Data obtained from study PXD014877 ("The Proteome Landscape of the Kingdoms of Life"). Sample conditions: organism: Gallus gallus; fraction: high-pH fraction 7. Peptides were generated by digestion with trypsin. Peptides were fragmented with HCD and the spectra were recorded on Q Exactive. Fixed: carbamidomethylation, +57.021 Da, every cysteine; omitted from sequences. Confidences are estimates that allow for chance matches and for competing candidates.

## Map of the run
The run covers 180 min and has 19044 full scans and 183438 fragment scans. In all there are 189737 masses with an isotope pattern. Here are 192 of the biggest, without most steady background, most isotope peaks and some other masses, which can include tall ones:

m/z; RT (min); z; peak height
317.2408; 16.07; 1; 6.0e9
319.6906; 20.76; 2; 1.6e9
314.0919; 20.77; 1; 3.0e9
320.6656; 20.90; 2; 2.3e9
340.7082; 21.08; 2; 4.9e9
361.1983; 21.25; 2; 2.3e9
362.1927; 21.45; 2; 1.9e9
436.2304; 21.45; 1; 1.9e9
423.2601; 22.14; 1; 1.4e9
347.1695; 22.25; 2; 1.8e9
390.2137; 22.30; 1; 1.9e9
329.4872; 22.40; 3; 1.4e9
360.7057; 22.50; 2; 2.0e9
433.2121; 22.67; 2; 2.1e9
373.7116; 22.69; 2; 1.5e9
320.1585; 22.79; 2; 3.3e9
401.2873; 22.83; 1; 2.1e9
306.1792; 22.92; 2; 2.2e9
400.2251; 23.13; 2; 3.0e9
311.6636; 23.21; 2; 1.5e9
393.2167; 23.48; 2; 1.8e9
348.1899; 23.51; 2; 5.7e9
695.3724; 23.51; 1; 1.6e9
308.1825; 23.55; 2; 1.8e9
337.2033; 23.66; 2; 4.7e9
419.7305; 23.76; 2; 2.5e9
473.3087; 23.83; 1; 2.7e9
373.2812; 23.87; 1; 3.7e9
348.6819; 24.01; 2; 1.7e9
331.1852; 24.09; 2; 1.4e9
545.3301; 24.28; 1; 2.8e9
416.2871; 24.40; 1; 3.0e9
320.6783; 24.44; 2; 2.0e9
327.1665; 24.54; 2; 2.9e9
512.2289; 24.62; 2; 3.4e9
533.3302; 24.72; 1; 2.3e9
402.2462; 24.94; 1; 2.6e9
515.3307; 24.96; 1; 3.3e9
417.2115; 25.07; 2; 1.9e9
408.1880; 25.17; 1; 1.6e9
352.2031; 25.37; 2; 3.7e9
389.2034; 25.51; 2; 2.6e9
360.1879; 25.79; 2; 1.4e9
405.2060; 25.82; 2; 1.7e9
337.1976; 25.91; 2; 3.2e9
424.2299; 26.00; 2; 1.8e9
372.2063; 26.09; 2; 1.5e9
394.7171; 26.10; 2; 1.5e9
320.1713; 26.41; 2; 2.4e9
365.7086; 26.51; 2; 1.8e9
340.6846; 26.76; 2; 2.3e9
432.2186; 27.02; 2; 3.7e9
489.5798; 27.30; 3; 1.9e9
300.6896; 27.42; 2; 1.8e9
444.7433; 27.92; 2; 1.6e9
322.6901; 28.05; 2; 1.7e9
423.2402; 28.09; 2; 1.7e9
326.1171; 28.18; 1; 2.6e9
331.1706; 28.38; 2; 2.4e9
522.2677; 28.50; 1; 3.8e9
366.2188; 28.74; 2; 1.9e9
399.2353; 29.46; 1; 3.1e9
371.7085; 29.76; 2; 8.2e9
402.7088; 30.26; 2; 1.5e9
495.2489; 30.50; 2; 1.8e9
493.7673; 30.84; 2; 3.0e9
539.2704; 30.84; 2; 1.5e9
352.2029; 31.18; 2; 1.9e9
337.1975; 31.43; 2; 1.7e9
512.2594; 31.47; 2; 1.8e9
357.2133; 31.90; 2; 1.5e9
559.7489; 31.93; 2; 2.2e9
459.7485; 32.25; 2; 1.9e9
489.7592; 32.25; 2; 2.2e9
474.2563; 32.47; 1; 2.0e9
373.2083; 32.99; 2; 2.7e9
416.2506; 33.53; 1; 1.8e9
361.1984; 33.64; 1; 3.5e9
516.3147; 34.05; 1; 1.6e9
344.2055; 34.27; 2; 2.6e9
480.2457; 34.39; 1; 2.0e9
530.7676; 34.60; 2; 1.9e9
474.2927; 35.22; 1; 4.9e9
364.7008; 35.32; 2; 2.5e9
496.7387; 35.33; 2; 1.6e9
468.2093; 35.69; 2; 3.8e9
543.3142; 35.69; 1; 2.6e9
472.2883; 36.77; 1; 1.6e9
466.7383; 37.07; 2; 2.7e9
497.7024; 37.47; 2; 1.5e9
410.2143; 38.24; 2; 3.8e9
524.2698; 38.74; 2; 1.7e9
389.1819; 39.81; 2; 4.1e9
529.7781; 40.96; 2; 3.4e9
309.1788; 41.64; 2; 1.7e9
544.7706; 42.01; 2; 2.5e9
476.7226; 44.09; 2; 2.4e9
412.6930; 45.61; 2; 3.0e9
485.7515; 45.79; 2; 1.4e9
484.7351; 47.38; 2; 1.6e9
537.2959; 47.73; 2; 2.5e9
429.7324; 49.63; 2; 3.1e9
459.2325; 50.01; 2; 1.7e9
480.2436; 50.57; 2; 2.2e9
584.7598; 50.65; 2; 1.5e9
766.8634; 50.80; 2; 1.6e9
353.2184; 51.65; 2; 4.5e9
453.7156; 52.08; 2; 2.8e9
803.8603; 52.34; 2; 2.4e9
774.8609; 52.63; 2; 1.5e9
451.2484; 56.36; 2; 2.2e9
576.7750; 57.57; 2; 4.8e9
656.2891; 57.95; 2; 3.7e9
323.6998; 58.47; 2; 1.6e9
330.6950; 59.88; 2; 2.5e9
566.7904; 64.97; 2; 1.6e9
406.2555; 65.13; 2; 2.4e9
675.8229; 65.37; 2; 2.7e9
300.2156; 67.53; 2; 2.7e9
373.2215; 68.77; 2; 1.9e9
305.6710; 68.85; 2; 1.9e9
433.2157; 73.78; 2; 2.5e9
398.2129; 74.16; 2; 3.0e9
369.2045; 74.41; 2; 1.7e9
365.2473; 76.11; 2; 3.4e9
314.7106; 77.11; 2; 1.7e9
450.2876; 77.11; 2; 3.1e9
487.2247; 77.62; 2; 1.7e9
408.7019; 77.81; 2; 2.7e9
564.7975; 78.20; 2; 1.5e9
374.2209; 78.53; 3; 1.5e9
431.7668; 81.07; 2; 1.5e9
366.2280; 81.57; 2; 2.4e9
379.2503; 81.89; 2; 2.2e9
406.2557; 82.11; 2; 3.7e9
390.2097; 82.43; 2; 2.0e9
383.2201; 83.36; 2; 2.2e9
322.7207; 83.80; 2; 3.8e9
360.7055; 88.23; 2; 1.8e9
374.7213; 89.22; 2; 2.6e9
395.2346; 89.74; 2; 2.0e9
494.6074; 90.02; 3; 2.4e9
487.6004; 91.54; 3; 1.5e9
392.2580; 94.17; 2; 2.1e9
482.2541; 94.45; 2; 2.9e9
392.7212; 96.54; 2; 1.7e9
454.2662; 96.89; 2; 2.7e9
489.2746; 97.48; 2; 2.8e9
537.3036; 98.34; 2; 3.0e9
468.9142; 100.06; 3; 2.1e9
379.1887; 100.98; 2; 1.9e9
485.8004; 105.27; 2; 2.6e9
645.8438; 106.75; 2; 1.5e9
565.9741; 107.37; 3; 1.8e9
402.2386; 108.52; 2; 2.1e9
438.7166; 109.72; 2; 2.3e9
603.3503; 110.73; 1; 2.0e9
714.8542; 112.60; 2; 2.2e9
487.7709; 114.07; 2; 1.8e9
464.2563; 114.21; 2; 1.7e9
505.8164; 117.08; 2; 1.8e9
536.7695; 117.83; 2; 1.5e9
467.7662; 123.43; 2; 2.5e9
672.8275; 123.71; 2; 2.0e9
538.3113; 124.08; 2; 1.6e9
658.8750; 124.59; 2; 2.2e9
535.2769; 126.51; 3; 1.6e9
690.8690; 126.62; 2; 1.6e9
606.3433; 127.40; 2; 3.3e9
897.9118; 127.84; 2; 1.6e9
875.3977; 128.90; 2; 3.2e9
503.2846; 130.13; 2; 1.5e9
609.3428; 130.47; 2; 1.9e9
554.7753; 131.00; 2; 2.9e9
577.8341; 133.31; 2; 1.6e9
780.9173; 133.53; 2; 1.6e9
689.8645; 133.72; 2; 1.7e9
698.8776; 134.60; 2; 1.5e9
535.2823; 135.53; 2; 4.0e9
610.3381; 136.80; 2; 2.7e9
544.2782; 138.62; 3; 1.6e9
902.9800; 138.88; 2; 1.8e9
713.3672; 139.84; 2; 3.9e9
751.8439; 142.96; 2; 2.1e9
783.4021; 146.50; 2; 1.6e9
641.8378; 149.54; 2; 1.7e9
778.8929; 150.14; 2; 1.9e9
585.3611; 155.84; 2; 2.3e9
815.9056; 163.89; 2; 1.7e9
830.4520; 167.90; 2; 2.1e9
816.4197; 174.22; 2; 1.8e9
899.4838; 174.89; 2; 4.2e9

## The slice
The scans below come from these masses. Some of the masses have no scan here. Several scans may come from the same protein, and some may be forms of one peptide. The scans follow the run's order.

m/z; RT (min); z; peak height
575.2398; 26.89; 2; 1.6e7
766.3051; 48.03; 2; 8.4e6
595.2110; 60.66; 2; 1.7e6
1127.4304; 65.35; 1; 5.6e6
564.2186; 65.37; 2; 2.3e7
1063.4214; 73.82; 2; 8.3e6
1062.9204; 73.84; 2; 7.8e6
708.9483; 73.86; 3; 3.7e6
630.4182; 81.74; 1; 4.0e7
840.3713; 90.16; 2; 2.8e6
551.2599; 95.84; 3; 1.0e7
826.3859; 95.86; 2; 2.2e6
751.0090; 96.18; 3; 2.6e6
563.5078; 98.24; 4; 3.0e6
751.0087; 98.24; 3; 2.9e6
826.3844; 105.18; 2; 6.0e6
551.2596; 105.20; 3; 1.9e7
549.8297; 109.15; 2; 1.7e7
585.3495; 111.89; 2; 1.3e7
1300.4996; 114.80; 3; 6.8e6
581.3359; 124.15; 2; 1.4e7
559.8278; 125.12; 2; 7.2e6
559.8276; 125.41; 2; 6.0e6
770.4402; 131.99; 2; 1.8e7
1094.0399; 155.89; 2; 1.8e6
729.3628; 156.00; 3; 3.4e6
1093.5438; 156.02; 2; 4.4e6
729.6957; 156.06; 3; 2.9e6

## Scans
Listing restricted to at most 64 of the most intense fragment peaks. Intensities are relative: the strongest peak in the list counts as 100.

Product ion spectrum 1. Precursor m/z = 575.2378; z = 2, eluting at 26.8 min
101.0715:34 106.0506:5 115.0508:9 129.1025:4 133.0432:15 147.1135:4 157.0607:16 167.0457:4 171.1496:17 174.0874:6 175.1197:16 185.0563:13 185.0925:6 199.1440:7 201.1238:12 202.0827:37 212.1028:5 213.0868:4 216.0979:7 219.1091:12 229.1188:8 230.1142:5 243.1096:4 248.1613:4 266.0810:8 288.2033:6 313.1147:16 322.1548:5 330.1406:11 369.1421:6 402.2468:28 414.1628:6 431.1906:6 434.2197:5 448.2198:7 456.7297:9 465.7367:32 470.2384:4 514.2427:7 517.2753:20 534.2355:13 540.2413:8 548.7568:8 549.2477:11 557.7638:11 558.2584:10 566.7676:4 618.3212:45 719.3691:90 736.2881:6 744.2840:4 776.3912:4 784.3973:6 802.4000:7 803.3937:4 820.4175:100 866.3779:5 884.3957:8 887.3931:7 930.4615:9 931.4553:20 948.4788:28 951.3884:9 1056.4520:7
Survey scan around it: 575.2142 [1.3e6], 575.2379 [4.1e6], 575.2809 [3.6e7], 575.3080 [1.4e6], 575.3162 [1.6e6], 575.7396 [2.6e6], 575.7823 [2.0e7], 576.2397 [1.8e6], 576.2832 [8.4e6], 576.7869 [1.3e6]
Ions assigned: 106.0506: y_1 | 266.0810: y_2 | 229.1188: b_2 | 884.3957: b_8 | 866.3779: b_8-H2O | 201.1238: a_2 | 133.0432: immonium C(cam)
Best candidate: VETVHCSACS
Confidence in the match: 30%
Close rivals: something unlisted (prob. 70%)
From: DBIRD complex subunit ZNF326 (ZNF326, Q5ZJ02), if the peptide is right

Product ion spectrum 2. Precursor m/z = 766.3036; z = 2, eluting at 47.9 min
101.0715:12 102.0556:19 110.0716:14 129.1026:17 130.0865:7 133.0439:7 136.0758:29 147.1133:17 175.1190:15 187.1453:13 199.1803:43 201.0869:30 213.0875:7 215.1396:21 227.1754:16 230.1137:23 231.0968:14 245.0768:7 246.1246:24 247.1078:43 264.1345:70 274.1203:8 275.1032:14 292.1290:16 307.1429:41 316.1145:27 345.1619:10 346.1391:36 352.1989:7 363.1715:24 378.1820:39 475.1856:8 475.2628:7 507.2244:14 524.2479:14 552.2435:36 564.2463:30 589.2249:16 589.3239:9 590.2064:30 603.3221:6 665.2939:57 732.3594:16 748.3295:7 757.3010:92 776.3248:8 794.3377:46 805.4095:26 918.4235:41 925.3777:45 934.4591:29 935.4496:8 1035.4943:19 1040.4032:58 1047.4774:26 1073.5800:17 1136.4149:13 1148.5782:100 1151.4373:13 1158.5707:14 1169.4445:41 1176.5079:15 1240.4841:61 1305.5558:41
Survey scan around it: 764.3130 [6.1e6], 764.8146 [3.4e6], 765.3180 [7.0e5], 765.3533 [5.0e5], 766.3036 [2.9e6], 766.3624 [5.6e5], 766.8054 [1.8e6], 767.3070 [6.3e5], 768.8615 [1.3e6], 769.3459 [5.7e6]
Ions assigned: 147.1133: y_1 | 307.1429: y_2 | 378.1820: y_3 | 507.2244: y_4 | 564.2463: y_5 | 665.2939: y_6 | 794.3377: y_7 | 925.3777: y_8 | 1040.4032: y_9 | 1169.4445: y_10 | 1240.4841: y_11 | 292.1290: b_2 | 363.1715: b_3 | 129.1026: y_1-H2O | 130.0865: y_1-NH3 | 776.3248: y_7-H2O | 1151.4373: y_10-H2O | 274.1203: b_2-H2O | 275.1032: b_2-NH3 | 346.1391: b_3-NH3 | 475.1856: b_4-NH3 | 589.2249: b_5-H2O | 590.2064: b_5-NH3 | 1136.4149: b_10-H2O | 101.0715: a_1 | 264.1345: a_2 | 757.3010: precursor-H2O²⁺ | 201.0869: int AE | 213.0875: int ET-H2O | 231.0968: int ET | 245.0768: int ED | 316.1145: int AED | 102.0556: immonium E | 133.0439: immonium C(cam) | 136.0758: immonium Y
Best candidate: QYAEDMETGEACK
Confidence in the match: 99%
From: Lysine-specific demethylase 4A (KDM4A, E1C6D5)
Apparently also in the isolation window: LIEEEGEEQQATR (2+), giving 175.1190: y_1 | 227.1754: b_2 | 475.2628: y_4 | 603.3221: y_5 | 918.4235: y_8 | 1047.4774: y_9 | 1176.5079: y_10 | 1305.5558: y_11

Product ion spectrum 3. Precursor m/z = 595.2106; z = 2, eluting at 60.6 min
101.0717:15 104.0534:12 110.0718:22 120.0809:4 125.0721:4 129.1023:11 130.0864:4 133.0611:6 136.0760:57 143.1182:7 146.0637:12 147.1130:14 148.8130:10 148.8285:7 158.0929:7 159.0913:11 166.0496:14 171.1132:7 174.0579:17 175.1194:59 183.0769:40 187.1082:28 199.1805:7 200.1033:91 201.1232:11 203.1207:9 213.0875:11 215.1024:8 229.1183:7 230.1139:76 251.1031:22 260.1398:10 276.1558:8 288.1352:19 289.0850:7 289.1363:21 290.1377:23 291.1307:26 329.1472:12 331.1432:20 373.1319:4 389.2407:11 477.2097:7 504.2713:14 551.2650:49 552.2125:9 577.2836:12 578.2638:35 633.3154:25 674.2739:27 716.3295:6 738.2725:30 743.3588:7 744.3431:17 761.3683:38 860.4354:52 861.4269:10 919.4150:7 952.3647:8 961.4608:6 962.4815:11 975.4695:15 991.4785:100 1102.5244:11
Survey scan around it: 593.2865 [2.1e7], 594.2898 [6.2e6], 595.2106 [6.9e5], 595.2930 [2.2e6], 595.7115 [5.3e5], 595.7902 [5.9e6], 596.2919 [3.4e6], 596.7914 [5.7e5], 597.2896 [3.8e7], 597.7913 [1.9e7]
Ions assigned: 175.1194: y_1 | 552.2125: y_4 | 738.2725: y_6 | 174.0579: b_1 | 289.0850: b_2 | 158.0929: y_1-NH3 | 674.2739: y_6-CH4SO | 952.3647: y_8-CH4SO | 146.0637: a_1 | 104.0534: immonium M | 136.0760: immonium Y
Best candidate: [Acetyl]-MDYGEDM[Oxidation]DR
Confidence in the match: 99%
From: a variant or close relative of DBIRD complex subunit ZNF326 (ZNF326, Q5ZJ02)
Apparently also in the isolation window: AQMVQEDLEK (2+), giving 147.1130: y_1 | 200.1033: b_2 | 276.1558: y_2 | 331.1432: b_3 | 389.2407: y_3 | 761.3683: y_6 | 860.4354: y_7 | 991.4785: y_8

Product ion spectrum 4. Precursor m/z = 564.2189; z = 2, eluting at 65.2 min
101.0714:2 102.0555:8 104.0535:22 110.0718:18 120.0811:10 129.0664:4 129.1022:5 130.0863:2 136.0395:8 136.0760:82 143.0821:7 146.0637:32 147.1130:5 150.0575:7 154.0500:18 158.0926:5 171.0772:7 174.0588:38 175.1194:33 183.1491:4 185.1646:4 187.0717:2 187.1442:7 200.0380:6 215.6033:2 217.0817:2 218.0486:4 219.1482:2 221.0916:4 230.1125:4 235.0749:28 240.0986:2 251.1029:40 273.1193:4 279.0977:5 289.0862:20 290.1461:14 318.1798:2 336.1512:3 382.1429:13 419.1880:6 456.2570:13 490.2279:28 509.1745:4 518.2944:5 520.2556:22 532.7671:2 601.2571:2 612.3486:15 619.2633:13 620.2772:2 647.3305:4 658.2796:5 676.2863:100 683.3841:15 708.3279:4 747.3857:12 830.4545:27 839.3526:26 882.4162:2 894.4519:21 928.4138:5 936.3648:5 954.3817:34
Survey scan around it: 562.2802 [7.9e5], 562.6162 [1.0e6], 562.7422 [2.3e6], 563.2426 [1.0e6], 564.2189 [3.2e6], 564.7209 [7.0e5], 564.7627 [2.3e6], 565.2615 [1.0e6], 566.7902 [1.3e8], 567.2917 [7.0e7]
Ions assigned: 175.1194: y_1 | 290.1461: y_2 | 419.1880: y_3 | 490.2279: y_4 | 619.2633: y_5 | 676.2863: y_6 | 839.3526: y_7 | 954.3817: y_8 | 174.0588: b_1 | 289.0862: b_2 | 509.1745: b_4 | 158.0926: y_1-NH3 | 273.1193: y_2-NH3 | 601.2571: y_5-H2O | 658.2796: y_6-H2O | 936.3648: y_8-H2O | 146.0637: a_1 | 187.0717: int GE | 221.0916: int YG | 251.1029: int DY-CO | 279.0977: int DY | 102.0555: immonium E | 104.0535: immonium M | 136.0760: immonium Y
Best candidate: [Acetyl]-MDYGEAEDR
Confidence in the match: 99%
From: DBIRD complex subunit ZNF326 (ZNF326, Q5ZJ02)

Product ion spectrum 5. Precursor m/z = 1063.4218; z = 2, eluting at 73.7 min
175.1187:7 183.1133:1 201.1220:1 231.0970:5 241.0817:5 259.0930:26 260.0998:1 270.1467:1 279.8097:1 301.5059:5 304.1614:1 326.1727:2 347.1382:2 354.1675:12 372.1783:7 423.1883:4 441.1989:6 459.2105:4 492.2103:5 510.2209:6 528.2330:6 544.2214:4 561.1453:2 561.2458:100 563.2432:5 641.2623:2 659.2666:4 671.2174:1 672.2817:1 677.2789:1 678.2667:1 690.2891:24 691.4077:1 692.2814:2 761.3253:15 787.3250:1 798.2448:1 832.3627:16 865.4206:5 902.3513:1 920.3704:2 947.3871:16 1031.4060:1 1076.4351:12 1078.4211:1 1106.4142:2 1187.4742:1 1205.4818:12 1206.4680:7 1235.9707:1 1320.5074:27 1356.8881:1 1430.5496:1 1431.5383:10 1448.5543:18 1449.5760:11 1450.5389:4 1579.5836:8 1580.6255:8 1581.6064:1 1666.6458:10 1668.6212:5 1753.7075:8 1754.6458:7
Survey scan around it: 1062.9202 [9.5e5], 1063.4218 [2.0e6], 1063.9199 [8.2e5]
Ions assigned: 175.1187: y_1 | 304.1614: y_2 | 561.2458: y_4 | 690.2891: y_5 | 761.3253: y_6 | 832.3627: y_7 | 947.3871: y_8 | 1076.4351: y_9 | 1205.4818: y_10 | 1320.5074: y_11 | 1448.5543: y_12 | 1579.5836: y_13 | 1666.6458: y_14 | 259.0930: b_2 | 372.1783: b_3 | 459.2105: b_4 | 677.2789: b_6 | 920.3704: b_8 | 544.2214: y_4-NH3 | 672.2817: y_5-H2O | 1187.4742: y_10-H2O | 1430.5496: y_12-H2O | 1431.5383: y_12-NH3 | 241.0817: b_2-H2O | 354.1675: b_3-H2O | 441.1989: b_4-H2O | 528.2330: b_5-H2O | 659.2666: b_6-H2O | 787.3250: b_7-H2O | 902.3513: b_8-H2O | 1031.4060: b_9-H2O | 231.0970: a_2 | 183.1133: int LS-H2O | 201.1220: int LS | 347.1382: int SMQ
Best candidate: EELSSMQDEEDAAEPCER picked at isotope +1
Confidence in the match: 99%
From: Lysine-specific demethylase 4A (KDM4A, E1C6D5)

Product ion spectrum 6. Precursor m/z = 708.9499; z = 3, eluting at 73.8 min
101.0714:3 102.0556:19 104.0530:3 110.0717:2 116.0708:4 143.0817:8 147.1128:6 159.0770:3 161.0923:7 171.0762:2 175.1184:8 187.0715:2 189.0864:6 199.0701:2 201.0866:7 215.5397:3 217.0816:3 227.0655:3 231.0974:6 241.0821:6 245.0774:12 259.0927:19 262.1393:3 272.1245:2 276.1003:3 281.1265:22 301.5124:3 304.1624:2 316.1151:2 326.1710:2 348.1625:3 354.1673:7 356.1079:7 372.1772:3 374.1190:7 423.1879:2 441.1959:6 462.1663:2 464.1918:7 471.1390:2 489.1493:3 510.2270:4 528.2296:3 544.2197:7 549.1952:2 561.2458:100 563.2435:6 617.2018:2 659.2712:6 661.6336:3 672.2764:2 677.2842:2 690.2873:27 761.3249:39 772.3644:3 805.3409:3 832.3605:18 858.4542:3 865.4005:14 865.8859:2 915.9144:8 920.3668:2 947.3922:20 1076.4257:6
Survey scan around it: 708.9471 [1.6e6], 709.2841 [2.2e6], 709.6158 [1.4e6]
Ions assigned: 175.1184: y_1 | 304.1624: y_2 | 464.1918: y_3 | 561.2458: y_4 | 281.1265: y_4²⁺ | 690.2873: y_5 | 761.3249: y_6 | 832.3605: y_7 | 947.3922: y_8 | 1076.4257: y_9 | 259.0927: b_2 | 372.1772: b_3 | 677.2842: b_6 | 805.3409: b_7 | 920.3668: b_8 | 544.2197: y_4-NH3 | 272.1245: y_4-H2O²⁺ | 672.2764: y_5-H2O | 241.0821: b_2-H2O | 354.1673: b_3-H2O | 441.1959: b_4-H2O | 528.2296: b_5-H2O | 659.2712: b_6-H2O | 102.0556: a_1 | 231.0974: a_2 | 143.0817: int AA | 159.0770: int DA-CO | 187.0715: int DA | 201.0866: int AE | 217.0816: int DE-CO | 227.0655: int DE-H2O | 245.0774: int DE | 316.1151: int EDA | 356.1079: int DEE-H2O | 374.1190: int DEE | 462.1663: int SMQD | 489.1493: int DEED | 101.0714: immonium Q | 104.0530: immonium M
Best candidate: EELSSMQDEEDAAEPCER
Confidence in the match: 99%
From: Lysine-specific demethylase 4A (KDM4A, E1C6D5)

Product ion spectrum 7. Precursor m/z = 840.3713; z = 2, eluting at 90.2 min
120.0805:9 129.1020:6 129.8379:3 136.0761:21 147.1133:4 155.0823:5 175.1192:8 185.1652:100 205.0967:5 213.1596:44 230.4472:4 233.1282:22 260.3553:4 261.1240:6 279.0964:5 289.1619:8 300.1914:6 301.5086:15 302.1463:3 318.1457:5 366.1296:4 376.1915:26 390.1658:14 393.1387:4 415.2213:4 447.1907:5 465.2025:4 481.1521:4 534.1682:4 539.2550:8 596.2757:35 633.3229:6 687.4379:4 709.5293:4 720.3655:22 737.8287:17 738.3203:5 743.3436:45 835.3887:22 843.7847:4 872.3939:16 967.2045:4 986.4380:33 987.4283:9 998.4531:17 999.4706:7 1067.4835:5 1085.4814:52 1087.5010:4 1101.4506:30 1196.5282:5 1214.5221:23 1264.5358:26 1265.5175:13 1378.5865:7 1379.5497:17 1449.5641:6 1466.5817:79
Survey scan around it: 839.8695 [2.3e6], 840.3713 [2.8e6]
Ions assigned: 175.1192: y_1 | 289.1619: y_3 | 633.3229: y_7 | 720.3655: y_8 | 835.3887: y_9 | 998.4531: y_10 | 1085.4814: y_11 | 1214.5221: y_12 | 737.8287: y_14²⁺ | 205.0967: b_2 | 302.1463: b_3 | 1067.4835: y_11-H2O | 1196.5282: y_12-H2O | 318.1457: int GPY | 366.1296: int SYD | 390.1658: int PYE | 120.0805: immonium F | 136.0761: immonium Y
Best candidate: FGPYESYDSGSSLGGR picked at isotope +1
Confidence in the match: 98%
From: DBIRD complex subunit ZNF326 (ZNF326, Q5ZJ02)

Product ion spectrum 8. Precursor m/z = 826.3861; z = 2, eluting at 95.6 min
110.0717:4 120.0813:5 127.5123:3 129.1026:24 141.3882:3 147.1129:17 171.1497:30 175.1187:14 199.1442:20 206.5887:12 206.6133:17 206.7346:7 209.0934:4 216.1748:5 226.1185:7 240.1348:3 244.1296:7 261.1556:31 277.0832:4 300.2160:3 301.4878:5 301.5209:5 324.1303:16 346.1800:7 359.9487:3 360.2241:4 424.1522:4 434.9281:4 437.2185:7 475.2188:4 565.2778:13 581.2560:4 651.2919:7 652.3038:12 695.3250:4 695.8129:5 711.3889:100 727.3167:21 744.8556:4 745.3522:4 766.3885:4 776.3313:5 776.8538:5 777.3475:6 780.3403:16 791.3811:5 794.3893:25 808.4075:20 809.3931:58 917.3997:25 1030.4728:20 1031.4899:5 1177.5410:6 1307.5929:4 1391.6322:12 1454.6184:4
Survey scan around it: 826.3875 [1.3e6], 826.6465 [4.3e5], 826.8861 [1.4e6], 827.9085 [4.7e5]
Ions assigned: 147.1129: y_1 | 261.1556: y_2 | 360.2241: y_3 | 651.2919: y_5 | 780.3403: y_6 | 917.3997: y_7 | 1030.4728: y_8 | 1177.5410: y_9 | 727.3167: y_11²⁺ | 776.8538: y_12²⁺ | 199.1442: b_2 | 346.1800: b_3 | 475.2188: b_4 | 581.2560: b_9²⁺ | 1391.6322: b_11 | 129.1026: y_1-H2O | 244.1296: y_2-NH3 | 744.8556: y_12-CH4SO²⁺ | 171.1497: a_2 | 794.3893: precursor-CH4SO²⁺ | 424.1522: int M[Oxidation]EF | 110.0717: immonium H | 120.0813: immonium F | 745.3522: y_12-CH4SO²⁺+i
Best candidate: VVM[Oxidation]EFLHECMVNK
Confidence in the match: 99%
From: DBIRD complex subunit ZNF326 (ZNF326, Q5ZJ02)

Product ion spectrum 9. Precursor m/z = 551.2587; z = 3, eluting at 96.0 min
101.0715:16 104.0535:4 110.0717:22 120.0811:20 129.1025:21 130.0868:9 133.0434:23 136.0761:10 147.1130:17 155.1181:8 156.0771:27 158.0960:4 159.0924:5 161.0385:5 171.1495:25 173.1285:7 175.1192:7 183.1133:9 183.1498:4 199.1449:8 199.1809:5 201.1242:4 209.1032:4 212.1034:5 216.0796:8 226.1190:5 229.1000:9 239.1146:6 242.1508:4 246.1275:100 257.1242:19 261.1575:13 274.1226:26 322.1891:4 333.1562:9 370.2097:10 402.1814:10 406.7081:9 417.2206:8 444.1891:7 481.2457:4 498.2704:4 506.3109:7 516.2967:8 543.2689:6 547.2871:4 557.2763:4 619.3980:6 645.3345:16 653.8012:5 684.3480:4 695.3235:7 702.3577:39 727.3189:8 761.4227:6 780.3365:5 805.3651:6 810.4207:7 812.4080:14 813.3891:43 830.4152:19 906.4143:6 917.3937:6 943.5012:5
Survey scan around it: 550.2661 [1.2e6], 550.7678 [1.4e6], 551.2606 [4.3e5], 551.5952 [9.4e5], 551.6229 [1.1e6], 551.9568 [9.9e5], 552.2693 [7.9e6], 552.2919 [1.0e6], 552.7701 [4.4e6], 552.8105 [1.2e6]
The same neutral mass as scan 8, in a different charge state and at about the same time. The peaks in common include that scan's b_2, y_1, y_2, y_6, y_7 and y_11²⁺.
Ions assigned: 147.1130: y_1 | 261.1575: y_2 | 780.3365: y_6 | 917.3937: y_7 | 653.8012: y_10²⁺ | 727.3189: y_11²⁺ | 199.1449: b_2 | 129.1025: y_1-H2O | 130.0868: y_1-NH3 | 695.3235: y_11-CH4SO²⁺ | 171.1495: a_2 | 104.0535: immonium M | 110.0717: immonium H | 120.0811: immonium F | 133.0434: immonium C(cam)
Best candidate: VVM[Oxidation]EFLHECMVNK
Confidence in the match: 99%
From: DBIRD complex subunit ZNF326 (ZNF326, Q5ZJ02)

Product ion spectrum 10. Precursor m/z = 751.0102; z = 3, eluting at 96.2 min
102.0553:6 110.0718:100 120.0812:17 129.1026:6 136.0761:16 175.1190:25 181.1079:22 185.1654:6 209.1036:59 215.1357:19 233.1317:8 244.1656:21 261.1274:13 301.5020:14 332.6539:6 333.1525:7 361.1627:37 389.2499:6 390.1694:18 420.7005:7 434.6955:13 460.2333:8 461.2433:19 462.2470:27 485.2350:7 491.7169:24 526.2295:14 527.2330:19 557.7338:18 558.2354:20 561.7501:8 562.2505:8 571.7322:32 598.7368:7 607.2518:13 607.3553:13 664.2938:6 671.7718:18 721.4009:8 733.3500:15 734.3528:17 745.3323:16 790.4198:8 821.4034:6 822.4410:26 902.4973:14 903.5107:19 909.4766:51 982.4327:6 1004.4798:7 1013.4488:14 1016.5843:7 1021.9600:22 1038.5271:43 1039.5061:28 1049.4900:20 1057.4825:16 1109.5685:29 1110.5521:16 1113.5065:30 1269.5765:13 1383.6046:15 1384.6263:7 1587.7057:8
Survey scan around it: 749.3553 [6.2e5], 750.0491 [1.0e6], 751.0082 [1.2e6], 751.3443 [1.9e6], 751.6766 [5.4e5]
Ions assigned: 175.1190: y_1 | 389.2499: y_3 | 607.3553: y_5 | 721.4009: y_6 | 822.4410: y_7 | 909.4766: y_8 | 1038.5271: y_9 | 1109.5685: y_10 | 1269.5765: y_11 | 1383.6046: y_12 | 1587.7057: y_14 | 1021.9600: y_18²⁺ | 1057.4825: y_19²⁺ | 209.1036: b_2 | 527.2330: b_5 | 664.2938: b_6 | 332.6539: b_6²⁺ | 361.1627: b_7²⁺ | 434.6955: b_8²⁺ | 982.4327: b_9 | 491.7169: b_9²⁺ | 571.7322: b_10²⁺ | 607.2518: b_11²⁺ | 671.7718: b_12²⁺ | 1013.4488: y_18-NH3²⁺ | 598.7368: b_11-NH3²⁺ | 181.1079: a_2 | 745.3323: precursor-NH3³⁺ | 333.1525: int NFA | 102.0553: immonium E | 110.0718: immonium H | 120.0812: immonium F
Best candidate: HAGFNHGFNCAESTNFATIR
Confidence in the match: 50%
Close rivals: HAGFNHGFNCAESTNFATLR (prob. 50%)
Leucine and isoleucine cannot be told apart here.
From: Lysine-specific demethylase 4A (KDM4A, E1C6D5)

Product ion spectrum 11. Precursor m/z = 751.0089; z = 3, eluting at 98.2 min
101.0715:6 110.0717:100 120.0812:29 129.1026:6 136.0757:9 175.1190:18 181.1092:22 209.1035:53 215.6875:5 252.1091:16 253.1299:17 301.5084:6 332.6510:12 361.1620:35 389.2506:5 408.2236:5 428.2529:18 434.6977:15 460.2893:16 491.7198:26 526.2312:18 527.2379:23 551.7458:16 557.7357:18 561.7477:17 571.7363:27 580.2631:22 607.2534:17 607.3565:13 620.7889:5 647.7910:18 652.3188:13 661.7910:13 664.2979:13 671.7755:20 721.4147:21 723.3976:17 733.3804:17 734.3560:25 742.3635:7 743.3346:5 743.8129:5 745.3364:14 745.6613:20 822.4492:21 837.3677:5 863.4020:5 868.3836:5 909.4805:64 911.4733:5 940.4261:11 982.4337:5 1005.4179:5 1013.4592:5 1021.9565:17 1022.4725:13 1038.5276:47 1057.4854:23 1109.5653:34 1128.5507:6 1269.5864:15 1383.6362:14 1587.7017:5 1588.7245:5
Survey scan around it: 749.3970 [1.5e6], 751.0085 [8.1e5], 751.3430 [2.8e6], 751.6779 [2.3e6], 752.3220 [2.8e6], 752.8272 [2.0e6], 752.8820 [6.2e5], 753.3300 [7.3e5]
Ions assigned: 175.1190: y_1 | 389.2506: y_3 | 460.2893: y_4 | 607.3565: y_5 | 822.4492: y_7 | 909.4805: y_8 | 1038.5276: y_9 | 1109.5653: y_10 | 1269.5864: y_11 | 1383.6362: y_12 | 1587.7017: y_14 | 1021.9565: y_18²⁺ | 1057.4854: y_19²⁺ | 209.1035: b_2 | 527.2379: b_5 | 664.2979: b_6 | 332.6510: b_6²⁺ | 361.1620: b_7²⁺ | 868.3836: b_8 | 434.6977: b_8²⁺ | 982.4337: b_9 | 491.7198: b_9²⁺ | 571.7363: b_10²⁺ | 607.2534: b_11²⁺ | 671.7755: b_12²⁺ | 1013.4592: y_18-NH3²⁺ | 181.1092: a_2 | 745.3364: precursor-NH3³⁺ | 252.1091: int NH | 110.0717: immonium H | 120.0812: immonium F
Best candidate: HAGFNHGFNCAESTNFATIR
Confidence in the match: 50%
Close rivals: HAGFNHGFNCAESTNFATLR (prob. 50%)
Leucine and isoleucine cannot be told apart here.
From: Lysine-specific demethylase 4A (KDM4A, E1C6D5)

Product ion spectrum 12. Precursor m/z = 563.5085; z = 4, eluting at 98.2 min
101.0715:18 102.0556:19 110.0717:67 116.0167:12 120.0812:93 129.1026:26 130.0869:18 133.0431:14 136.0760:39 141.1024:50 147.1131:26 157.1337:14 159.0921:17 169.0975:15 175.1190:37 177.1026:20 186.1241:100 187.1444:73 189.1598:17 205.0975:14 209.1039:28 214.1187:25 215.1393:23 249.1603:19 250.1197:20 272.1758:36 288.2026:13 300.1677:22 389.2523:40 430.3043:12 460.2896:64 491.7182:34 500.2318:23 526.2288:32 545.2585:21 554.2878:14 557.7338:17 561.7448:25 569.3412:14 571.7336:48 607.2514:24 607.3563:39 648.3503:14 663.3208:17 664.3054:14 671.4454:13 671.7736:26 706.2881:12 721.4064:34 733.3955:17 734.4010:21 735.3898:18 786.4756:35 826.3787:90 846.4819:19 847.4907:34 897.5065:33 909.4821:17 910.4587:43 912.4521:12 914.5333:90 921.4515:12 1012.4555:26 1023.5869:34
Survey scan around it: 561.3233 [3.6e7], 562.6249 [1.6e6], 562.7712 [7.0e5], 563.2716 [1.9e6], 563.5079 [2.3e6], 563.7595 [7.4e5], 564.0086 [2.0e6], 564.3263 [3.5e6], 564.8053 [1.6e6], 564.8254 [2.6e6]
Ions assigned: 175.1190: y_1 | 288.2026: y_2 | 389.2523: y_3 | 460.2896: y_4 | 607.3563: y_5 | 721.4064: y_6 | 909.4821: y_8 | 209.1039: b_2 | 491.7182: b_9²⁺ | 571.7336: b_10²⁺ | 607.2514: b_11²⁺ | 671.7736: b_12²⁺ | 186.1241: y_3-H2O²⁺ | 706.2881: b_13-H2O²⁺ | 102.0556: immonium E | 110.0717: immonium H | 120.0812: immonium F | 133.0431: immonium C(cam)
Best candidate: HAGFNHGFNCAESTNFATIR
Confidence in the match: 50%
Close rivals: HAGFNHGFNCAESTNFATLR (prob. 50%)
Leucine and isoleucine cannot be told apart here.
From: Lysine-specific demethylase 4A (KDM4A, E1C6D5)

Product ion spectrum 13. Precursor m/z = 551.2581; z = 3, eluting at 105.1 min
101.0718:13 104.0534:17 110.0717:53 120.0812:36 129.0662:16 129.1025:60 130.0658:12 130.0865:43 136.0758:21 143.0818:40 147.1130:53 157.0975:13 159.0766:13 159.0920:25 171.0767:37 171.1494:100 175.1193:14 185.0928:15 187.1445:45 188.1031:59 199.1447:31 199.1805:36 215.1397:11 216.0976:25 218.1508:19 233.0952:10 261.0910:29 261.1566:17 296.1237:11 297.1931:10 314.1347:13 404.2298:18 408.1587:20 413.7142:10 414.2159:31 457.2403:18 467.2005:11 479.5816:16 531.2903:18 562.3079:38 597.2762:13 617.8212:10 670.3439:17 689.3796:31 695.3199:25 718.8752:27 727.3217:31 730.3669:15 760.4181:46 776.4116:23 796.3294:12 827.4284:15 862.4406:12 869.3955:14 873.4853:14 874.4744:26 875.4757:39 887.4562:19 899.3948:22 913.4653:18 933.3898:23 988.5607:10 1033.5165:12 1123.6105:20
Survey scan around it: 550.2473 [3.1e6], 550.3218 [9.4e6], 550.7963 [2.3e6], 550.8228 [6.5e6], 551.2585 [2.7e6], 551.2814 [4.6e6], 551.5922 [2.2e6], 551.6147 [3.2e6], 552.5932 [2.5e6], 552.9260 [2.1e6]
Same precursor as scan 9, but 9 min later. A modification may sit on another residue here, which would move the fragments between the two sites. The peaks in common include that scan's b_2, y_1, y_2 and y_11²⁺.
Ions assigned: 147.1130: y_1 | 261.1566: y_2 | 796.3294: y_6 | 933.3898: y_7 | 467.2005: y_7²⁺ | 597.2762: y_9²⁺ | 727.3217: y_11²⁺ | 199.1447: b_2 | 129.1025: y_1-H2O | 130.0865: y_1-NH3 | 869.3955: y_7-CH4SO | 695.3199: y_11-CH4SO²⁺ | 171.1494: a_2 | 408.1587: int MEF | 104.0534: immonium M | 110.0717: immonium H | 120.0812: immonium F
Best candidate: VVMEFLHECM[Oxidation]VNK
Confidence in the match: 99%
From: DBIRD complex subunit ZNF326 (ZNF326, Q5ZJ02)

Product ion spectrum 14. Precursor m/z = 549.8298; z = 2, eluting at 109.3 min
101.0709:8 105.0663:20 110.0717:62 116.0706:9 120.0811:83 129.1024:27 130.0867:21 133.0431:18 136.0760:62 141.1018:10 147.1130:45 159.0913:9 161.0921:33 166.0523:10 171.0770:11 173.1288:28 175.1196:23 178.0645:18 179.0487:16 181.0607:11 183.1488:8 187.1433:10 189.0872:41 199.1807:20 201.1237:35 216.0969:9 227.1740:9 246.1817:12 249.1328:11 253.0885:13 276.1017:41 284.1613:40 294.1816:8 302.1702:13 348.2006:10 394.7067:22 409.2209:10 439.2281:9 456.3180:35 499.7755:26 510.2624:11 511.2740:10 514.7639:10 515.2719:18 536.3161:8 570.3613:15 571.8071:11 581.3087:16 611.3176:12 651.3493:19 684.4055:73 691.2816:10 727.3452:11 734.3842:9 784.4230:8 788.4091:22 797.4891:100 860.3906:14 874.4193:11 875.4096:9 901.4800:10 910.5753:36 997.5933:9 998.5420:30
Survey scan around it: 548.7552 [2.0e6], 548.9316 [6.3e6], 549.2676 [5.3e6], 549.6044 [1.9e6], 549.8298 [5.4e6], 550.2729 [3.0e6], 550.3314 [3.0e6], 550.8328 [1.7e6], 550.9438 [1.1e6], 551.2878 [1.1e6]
Ions assigned: 147.1130: y_1 | 246.1817: y_2 | 456.3180: y_4 | 570.3613: y_5 | 684.4055: y_6 | 797.4891: y_7 | 910.5753: y_8 | 189.0872: b_2 | 302.1702: b_3 | 129.1024: y_1-H2O | 130.0867: y_1-NH3 | 171.0770: b_2-H2O | 284.1613: b_3-H2O | 161.0921: a_2 | 439.2281: int LNNP
Best candidate: TSILNNPIVK
Confidence in the match: 99%
From: DBIRD complex subunit ZNF326 (ZNF326, Q5ZJ02)

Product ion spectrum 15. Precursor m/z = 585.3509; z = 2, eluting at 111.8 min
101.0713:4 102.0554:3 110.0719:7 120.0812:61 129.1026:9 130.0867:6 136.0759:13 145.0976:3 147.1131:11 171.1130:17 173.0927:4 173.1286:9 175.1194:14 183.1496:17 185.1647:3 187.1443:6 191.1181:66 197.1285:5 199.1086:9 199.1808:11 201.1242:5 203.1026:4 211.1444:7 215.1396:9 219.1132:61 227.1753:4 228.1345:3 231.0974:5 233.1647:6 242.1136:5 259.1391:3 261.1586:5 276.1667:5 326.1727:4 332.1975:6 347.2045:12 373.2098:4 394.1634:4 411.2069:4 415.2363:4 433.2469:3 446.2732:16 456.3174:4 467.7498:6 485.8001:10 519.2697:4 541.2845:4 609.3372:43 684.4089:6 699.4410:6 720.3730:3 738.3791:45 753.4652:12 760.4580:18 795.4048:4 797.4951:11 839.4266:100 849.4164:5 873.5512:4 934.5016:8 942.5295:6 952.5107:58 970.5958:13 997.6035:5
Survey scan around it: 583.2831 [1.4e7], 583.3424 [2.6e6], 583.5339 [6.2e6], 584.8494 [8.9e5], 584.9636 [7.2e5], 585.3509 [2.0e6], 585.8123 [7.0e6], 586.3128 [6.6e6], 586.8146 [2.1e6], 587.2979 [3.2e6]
Ions assigned: 147.1131: y_1 | 456.3174: y_4 | 684.4089: y_6 | 797.4951: y_7 | 997.6035: y_9 | 173.0927: b_2 | 373.2098: b_4 | 129.1026: y_1-H2O | 130.0867: y_1-NH3 | 242.1136: b_3-H2O | 145.0976: a_2
Best candidate: ATSILNNPIVK
Confidence in the match: 45%
Close rivals: something unlisted (prob. 55%)
From: DBIRD complex subunit ZNF326 (ZNF326, Q5ZJ02), if the peptide is right

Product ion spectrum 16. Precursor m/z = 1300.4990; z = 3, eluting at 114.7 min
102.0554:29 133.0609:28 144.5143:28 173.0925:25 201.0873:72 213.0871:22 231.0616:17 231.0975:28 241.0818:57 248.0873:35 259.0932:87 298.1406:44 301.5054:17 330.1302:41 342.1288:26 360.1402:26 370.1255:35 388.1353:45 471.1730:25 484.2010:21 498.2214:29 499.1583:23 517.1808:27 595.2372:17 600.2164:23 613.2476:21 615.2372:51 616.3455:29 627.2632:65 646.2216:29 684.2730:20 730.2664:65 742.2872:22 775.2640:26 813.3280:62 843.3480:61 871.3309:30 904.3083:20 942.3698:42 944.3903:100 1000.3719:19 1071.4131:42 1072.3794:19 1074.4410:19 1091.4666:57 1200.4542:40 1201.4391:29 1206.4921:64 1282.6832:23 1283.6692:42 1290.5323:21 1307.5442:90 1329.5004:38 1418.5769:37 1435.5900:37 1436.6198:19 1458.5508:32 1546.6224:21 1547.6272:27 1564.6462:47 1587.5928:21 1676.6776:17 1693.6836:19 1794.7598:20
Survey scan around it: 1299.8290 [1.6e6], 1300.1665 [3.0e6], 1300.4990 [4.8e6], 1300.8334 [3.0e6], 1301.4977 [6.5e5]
Ions assigned: 133.0609: y_1 | 248.0873: y_2 | 615.2372: y_5 | 730.2664: y_6 | 843.3480: y_7 | 944.3903: y_8 | 1091.4666: y_9 | 1206.4921: y_10 | 1307.5442: y_11 | 1435.5900: y_12 | 1564.6462: y_13 | 1693.6836: y_14 | 201.0873: b_2 | 330.1302: b_3 | 498.2214: b_5 | 627.2632: b_6 | 813.3280: b_8 | 942.3698: b_9 | 1071.4131: b_10 | 1200.4542: b_11 | 1329.5004: b_12 | 1458.5508: b_13 | 1587.5928: b_14 | 231.0616: y_2-NH3 | 1074.4410: y_9-NH3 | 595.2372: y_10-NH3²⁺ | 1418.5769: y_12-NH3 | 1546.6224: y_13-H2O | 1547.6272: y_13-NH3 | 173.0925: a_2 | 213.0871: int ET-H2O | 231.0975: int ET | 241.0818: int EE-H2O | 259.0932: int EE | 298.1406: int EPA | 342.1288: int EET-H2O | 360.1402: int EET | 370.1255: int EEE-H2O | 388.1353: int EEE | 484.2010: int PAEGE | 517.1808: int EEEE | 613.2476: int PAEGEE | 102.0554: immonium E
Best candidate: AEEPAEGEEEEEEEEEEETEEQTDFTLDHTEDN picked at isotope +2
Confidence in the match: 99%
From: DBIRD complex subunit ZNF326 (ZNF326, Q5ZJ02)

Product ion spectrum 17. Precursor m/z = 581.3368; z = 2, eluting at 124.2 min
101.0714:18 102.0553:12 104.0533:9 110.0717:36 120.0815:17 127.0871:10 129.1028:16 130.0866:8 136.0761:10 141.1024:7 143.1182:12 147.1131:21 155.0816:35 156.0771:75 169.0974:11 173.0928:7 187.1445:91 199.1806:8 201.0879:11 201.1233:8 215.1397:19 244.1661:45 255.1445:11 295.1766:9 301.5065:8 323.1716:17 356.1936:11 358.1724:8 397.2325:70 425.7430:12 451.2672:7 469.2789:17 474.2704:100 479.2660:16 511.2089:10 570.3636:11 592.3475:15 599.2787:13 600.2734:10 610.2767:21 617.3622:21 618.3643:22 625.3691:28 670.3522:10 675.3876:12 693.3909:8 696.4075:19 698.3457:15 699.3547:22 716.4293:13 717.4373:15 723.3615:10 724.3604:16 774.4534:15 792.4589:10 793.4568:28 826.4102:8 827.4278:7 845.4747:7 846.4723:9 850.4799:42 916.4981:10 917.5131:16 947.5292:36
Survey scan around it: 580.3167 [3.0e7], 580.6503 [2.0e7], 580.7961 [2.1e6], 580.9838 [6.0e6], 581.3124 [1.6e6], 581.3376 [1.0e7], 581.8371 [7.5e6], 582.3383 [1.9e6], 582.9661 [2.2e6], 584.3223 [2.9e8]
Ions assigned: 156.0771: y_1 | 255.1445: y_2 | 356.1936: y_3 | 469.2789: y_4 | 625.3691: y_6 | 696.4075: y_7 | 793.4568: y_8 | 397.2325: y_8²⁺ | 850.4799: y_9 | 425.7430: y_9²⁺ | 947.5292: y_10 | 474.2704: y_10²⁺ | 215.1397: b_2 | 693.3909: b_8 | 451.2672: y_4-H2O | 675.3876: b_8-H2O | 187.1445: a_2 | 127.0871: int PG-CO | 141.1024: int PA-CO | 155.0816: int PG | 169.0974: int PA | 201.1233: int TV | 323.1716: int PGPA | 479.2660: int PGPAGV | 110.0717: immonium H
Best candidate: TLPGPAGVLTVH
Confidence in the match: 99%
From: Lysine-specific demethylase 4A (KDM4A, E1C6D5)

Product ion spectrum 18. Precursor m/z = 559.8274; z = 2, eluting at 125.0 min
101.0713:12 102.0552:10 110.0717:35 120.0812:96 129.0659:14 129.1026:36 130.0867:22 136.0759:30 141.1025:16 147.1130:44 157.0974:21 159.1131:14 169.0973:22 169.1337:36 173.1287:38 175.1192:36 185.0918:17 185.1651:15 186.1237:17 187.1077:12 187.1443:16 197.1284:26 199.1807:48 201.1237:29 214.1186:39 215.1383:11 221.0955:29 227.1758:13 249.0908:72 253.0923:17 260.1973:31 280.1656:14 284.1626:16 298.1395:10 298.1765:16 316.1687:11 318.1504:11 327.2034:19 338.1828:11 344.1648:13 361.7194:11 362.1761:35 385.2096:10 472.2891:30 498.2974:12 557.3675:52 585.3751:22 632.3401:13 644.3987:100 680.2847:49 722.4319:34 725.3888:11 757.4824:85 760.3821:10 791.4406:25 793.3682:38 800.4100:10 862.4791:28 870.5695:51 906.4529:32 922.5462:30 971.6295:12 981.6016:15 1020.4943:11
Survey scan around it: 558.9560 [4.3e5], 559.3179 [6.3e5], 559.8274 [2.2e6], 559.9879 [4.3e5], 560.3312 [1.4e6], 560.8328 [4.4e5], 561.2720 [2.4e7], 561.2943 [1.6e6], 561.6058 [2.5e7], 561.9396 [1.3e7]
Ions assigned: 147.1130: y_1 | 260.1973: y_2 | 557.3675: y_5 | 644.3987: y_6 | 757.4824: y_7 | 870.5695: y_8 | 249.0908: b_2 | 362.1761: b_3 | 129.1026: y_1-H2O | 130.0867: y_1-NH3 | 185.0918: b_2-CH4SO | 298.1765: b_3-CH4SO | 344.1648: b_3-H2O | 221.0955: a_2 | 385.2096: int ISPS
Best candidate: M[Oxidation]TLISPSILK
Confidence in the match: 99%
From: Lysine-specific demethylase 4A (KDM4A, E1C6D5)

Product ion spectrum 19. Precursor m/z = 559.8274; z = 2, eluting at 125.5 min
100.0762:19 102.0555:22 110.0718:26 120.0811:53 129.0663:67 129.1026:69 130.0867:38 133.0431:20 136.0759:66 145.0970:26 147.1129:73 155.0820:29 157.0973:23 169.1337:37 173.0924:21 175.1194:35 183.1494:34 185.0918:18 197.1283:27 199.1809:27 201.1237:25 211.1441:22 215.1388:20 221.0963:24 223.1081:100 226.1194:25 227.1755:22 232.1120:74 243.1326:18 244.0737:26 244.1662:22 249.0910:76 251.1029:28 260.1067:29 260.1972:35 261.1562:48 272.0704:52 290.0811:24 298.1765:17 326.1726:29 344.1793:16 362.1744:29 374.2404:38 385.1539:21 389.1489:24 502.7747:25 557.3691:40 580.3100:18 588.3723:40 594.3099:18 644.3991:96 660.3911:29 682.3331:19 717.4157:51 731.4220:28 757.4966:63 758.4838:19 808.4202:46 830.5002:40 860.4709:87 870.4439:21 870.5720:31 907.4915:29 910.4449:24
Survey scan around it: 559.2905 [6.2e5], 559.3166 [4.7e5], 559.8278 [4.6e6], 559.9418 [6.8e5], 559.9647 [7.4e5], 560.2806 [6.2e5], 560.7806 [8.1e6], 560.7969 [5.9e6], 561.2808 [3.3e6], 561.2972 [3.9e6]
The same precursor as scan 18. The peaks in common include scan 18's b_2, b_3, y_1, y_2, y_5, y_6 and y_8.
Ions assigned: 147.1129: y_1 | 260.1972: y_2 | 557.3691: y_5 | 644.3991: y_6 | 870.5720: y_8 | 249.0910: b_2 | 362.1744: b_3 | 129.1026: y_1-H2O | 130.0867: y_1-NH3 | 185.0918: b_2-CH4SO | 298.1765: b_3-CH4SO | 221.0963: a_2
Best candidate: M[Oxidation]TLISPSILK
Confidence in the match: 99%
From: Lysine-specific demethylase 4A (KDM4A, E1C6D5)

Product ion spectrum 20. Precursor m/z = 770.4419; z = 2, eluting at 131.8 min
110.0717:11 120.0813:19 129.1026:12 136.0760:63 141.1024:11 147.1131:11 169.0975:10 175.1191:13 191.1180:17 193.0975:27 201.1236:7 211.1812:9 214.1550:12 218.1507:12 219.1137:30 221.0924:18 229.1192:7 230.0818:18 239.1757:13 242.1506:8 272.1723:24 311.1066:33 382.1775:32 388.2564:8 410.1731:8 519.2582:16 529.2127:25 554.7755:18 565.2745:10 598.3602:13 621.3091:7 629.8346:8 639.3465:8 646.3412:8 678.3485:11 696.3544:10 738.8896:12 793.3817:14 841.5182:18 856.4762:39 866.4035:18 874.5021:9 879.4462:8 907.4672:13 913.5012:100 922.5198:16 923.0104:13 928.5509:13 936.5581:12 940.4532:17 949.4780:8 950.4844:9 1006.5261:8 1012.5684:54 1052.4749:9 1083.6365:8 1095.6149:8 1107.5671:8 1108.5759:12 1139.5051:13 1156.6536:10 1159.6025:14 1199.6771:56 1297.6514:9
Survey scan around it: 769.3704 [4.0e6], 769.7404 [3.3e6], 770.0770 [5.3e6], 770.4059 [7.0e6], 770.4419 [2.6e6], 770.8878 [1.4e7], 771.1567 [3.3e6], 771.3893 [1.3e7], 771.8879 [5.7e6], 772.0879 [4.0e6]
Ions assigned: 147.1131: y_1 | 841.5182: y_8 | 928.5509: y_9 | 1156.6536: y_11 | 129.1026: y_1-H2O
Best candidate: AALQDLSPGQIVISK
Confidence in the match: 60%
Close rivals: something unlisted (prob. 40%)
From: Lysine-specific demethylase 4A (KDM4A, E1C6D5), if the peptide is right

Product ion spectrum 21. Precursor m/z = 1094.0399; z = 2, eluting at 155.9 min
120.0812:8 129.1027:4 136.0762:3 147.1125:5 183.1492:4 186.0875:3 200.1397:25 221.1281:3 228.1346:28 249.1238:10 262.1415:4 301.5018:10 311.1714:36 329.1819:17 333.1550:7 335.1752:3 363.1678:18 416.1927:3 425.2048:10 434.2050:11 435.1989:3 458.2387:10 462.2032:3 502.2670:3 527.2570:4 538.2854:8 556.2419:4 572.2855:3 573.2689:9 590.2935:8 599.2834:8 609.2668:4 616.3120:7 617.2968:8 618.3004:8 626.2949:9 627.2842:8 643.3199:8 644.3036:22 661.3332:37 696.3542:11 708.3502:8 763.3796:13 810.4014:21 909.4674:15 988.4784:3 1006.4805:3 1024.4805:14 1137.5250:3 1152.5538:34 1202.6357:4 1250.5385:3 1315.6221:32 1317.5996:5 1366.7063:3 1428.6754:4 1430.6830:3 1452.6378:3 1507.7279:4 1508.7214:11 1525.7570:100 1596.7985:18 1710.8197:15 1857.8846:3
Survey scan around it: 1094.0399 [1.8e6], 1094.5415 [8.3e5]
Ions assigned: 147.1125: y_1 | 262.1415: y_2 | 425.2048: y_3 | 538.2854: y_4 | 696.3542: y_6 | 810.4014: y_7 | 909.4674: y_8 | 1024.4805: y_9 | 1152.5538: y_11 | 1315.6221: y_12 | 1428.6754: y_13 | 1525.7570: y_14 | 763.3796: y_14²⁺ | 1596.7985: y_15 | 1710.8197: y_16 | 1857.8846: y_17 | 228.1346: b_2 | 329.1819: b_3 | 590.2935: b_5 | 661.3332: b_6 | 129.1027: y_1-H2O | 1006.4805: y_9-H2O | 1507.7279: y_14-H2O | 1508.7214: y_14-NH3 | 311.1714: b_3-H2O | 458.2387: b_4-H2O | 572.2855: b_5-H2O | 573.2689: b_5-NH3 | 643.3199: b_6-H2O | 644.3036: b_6-NH3 | 200.1397: a_2 | 186.0875: int NA | 221.1281: int TF-CO | 249.1238: int TF | 333.1550: int FNA | 363.1678: int TFN | 434.2050: int TFNA | 502.2670: int PIYGA | 617.2968: int PIYGAD | 120.0812: immonium F | 136.0762: immonium Y | 618.3004: int PIYGAD+i
Best candidate: NLTFNAPIYGADVNGTLYDK picked at isotope +1
Confidence in the match: 99%
From: Lysine-specific demethylase 4A (KDM4A, E1C6D5)

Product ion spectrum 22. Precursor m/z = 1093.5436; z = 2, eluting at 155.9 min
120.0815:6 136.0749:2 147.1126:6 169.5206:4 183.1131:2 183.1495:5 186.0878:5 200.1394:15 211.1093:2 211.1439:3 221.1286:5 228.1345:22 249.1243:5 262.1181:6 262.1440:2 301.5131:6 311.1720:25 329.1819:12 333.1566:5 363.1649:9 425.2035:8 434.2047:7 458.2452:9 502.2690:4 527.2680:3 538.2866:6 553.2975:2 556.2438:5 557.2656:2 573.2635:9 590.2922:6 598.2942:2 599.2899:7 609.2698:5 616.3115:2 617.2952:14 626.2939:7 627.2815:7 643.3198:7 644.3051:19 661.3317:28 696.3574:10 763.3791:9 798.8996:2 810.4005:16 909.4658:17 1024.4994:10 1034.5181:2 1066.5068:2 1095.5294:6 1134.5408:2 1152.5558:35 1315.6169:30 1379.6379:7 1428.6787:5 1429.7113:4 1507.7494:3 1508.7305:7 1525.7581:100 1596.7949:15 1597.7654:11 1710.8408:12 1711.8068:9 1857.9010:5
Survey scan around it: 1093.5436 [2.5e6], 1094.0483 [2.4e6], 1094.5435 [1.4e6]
Ions assigned: 147.1126: y_1 | 262.1440: y_2 | 425.2035: y_3 | 538.2866: y_4 | 696.3574: y_6 | 810.4005: y_7 | 909.4658: y_8 | 1024.4994: y_9 | 1095.5294: y_10 | 1152.5558: y_11 | 1315.6169: y_12 | 1525.7581: y_14 | 763.3791: y_14²⁺ | 1596.7949: y_15 | 798.8996: y_15²⁺ | 1710.8408: y_16 | 1857.9010: y_17 | 228.1345: b_2 | 329.1819: b_3 | 590.2922: b_5 | 661.3317: b_6 | 1134.5408: y_11-H2O | 1507.7494: y_14-H2O | 1508.7305: y_14-NH3 | 211.1093: b_2-NH3 | 311.1720: b_3-H2O | 458.2452: b_4-H2O | 573.2635: b_5-NH3 | 643.3198: b_6-H2O | 644.3051: b_6-NH3 | 200.1394: a_2 | 183.1495: int PI-CO | 186.0878: int NA | 211.1439: int PI | 221.1286: int TF-CO | 249.1243: int TF | 262.1181: int FN | 333.1566: int FNA | 363.1649: int TFN | 434.2047: int TFNA | 502.2690: int PIYGA | 617.2952: int PIYGAD | 120.0815: immonium F | 136.0749: immonium Y
Best candidate: NLTFNAPIYGADVNGTLYDK
Confidence in the match: 99%
From: Lysine-specific demethylase 4A (KDM4A, E1C6D5)

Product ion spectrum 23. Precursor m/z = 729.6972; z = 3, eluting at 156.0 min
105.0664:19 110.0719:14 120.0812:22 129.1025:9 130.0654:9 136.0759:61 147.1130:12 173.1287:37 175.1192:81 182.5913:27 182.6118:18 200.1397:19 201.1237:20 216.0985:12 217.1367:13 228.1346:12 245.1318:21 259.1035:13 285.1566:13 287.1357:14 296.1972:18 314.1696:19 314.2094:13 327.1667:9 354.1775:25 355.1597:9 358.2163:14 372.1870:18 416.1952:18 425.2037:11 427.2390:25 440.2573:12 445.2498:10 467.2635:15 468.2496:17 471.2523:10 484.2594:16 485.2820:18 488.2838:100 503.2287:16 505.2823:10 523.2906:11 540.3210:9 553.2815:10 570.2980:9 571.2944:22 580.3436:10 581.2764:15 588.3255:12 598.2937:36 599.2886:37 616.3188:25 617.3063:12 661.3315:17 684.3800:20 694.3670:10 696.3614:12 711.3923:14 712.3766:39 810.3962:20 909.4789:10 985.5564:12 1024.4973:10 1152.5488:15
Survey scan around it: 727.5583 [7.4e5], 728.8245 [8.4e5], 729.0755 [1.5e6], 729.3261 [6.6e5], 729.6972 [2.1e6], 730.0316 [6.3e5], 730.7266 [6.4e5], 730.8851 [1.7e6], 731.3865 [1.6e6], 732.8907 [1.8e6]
Ions assigned: 147.1130: y_1 | 425.2037: y_3 | 696.3614: y_6 | 810.3962: y_7 | 1024.4973: y_9 | 1152.5488: y_11 | 228.1346: b_2 | 661.3315: b_6 | 129.1025: y_1-H2O | 200.1397: a_2 | 120.0812: immonium F | 136.0759: immonium Y
Best candidate: NLTFNAPIYGADVNGTLYDK picked at isotope +1
Confidence in the match: 90%
From: Lysine-specific demethylase 4A (KDM4A, E1C6D5)

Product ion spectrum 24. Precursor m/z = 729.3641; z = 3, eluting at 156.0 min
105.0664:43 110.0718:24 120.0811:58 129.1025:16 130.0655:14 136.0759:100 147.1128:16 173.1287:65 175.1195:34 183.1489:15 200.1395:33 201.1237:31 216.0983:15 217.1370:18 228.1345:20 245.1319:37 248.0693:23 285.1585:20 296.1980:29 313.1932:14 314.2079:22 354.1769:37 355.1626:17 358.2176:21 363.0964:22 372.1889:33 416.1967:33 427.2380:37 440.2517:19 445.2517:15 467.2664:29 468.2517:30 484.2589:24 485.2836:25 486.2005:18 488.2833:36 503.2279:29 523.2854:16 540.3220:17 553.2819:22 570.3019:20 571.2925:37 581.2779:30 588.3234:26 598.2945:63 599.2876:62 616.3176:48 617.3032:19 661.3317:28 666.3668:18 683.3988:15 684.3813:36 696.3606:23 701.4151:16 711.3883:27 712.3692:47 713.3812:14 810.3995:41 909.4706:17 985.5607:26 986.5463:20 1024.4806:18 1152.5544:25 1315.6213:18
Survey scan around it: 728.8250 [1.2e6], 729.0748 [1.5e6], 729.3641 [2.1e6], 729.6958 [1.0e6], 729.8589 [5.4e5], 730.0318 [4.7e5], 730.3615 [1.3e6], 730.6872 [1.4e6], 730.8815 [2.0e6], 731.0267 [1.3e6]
Same neutral mass as scan 22, at another charge and at about the same time. Recurring here: that scan's b_2, b_6, y_1, y_6, y_7, y_8, y_11 and y_12.
Ions assigned: 147.1128: y_1 | 696.3606: y_6 | 810.3995: y_7 | 909.4706: y_8 | 1152.5544: y_11 | 1315.6213: y_12 | 228.1345: b_2 | 661.3317: b_6 | 129.1025: y_1-H2O | 200.1395: a_2 | 372.1889: int VNGT | 120.0811: immonium F | 136.0759: immonium Y
Best candidate: NLTFNAPIYGADVNGTLYDK
Confidence in the match: 90%
From: Lysine-specific demethylase 4A (KDM4A, E1C6D5)

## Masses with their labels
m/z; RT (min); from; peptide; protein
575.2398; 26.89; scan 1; VETVHCSACS (only a guess); ZNF326, if the peptide is right
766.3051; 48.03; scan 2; QYAEDMETGEACK; KDM4A
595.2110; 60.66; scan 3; [Acetyl]-MDYGEDM[Oxidation]DR; a variant or close relative of ZNF326
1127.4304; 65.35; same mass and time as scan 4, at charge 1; [Acetyl]-MDYGEAEDR; ZNF326
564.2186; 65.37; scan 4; [Acetyl]-MDYGEAEDR; ZNF326
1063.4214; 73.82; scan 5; EELSSMQDEEDAAEPCER picked at isotope +1; KDM4A
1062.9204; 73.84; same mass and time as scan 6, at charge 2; EELSSMQDEEDAAEPCER; KDM4A
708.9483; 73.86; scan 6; EELSSMQDEEDAAEPCER; KDM4A
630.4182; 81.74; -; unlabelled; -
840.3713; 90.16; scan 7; FGPYESYDSGSSLGGR picked at isotope +1; ZNF326
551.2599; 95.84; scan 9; VVM[Oxidation]EFLHECMVNK; ZNF326
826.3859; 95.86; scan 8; VVM[Oxidation]EFLHECMVNK; ZNF326
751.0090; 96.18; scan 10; HAGFNHGFNCAESTNFATIR (I or L uncertain); KDM4A
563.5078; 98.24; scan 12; HAGFNHGFNCAESTNFATIR (I or L uncertain); KDM4A
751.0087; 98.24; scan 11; HAGFNHGFNCAESTNFATIR (I or L uncertain); KDM4A
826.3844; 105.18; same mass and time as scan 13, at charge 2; VVMEFLHECM[Oxidation]VNK; ZNF326
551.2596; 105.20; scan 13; VVMEFLHECM[Oxidation]VNK; ZNF326
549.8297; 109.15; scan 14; TSILNNPIVK; ZNF326
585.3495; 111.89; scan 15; ATSILNNPIVK (only a guess); ZNF326, if the peptide is right
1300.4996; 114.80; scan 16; AEEPAEGEEEEEEEEEEETEEQTDFTLDHTEDN picked at isotope +2; ZNF326
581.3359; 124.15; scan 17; TLPGPAGVLTVH; KDM4A
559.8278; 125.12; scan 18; M[Oxidation]TLISPSILK; KDM4A
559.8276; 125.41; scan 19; M[Oxidation]TLISPSILK; KDM4A
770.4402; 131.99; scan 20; AALQDLSPGQIVISK (uncertain); KDM4A, if the peptide is right
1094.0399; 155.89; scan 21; NLTFNAPIYGADVNGTLYDK picked at isotope +1; KDM4A
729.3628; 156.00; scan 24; NLTFNAPIYGADVNGTLYDK; KDM4A
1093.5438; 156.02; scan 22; NLTFNAPIYGADVNGTLYDK; KDM4A
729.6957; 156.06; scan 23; NLTFNAPIYGADVNGTLYDK picked at isotope +1; KDM4A

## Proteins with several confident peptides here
- Scans 2, 5, 6, 10, 11, 12, 17, 18, 19, 21, 22, 23 and 24: 6 peptides of Lysine-specific demethylase 4A (KDM4A, E1C6D5). These scans cover residues 124-143, 242-251, 276-295, 367-379, 419-436 and 529-540 of its 1058 residues. Scan 20 may belong here too.
- Scans 3, 4, 7, 8, 9, 13, 14 and 16: 6 peptides of DBIRD complex subunit ZNF326 (ZNF326, Q5ZJ02) or of its close relatives. Scans 1 and 15 may belong here too.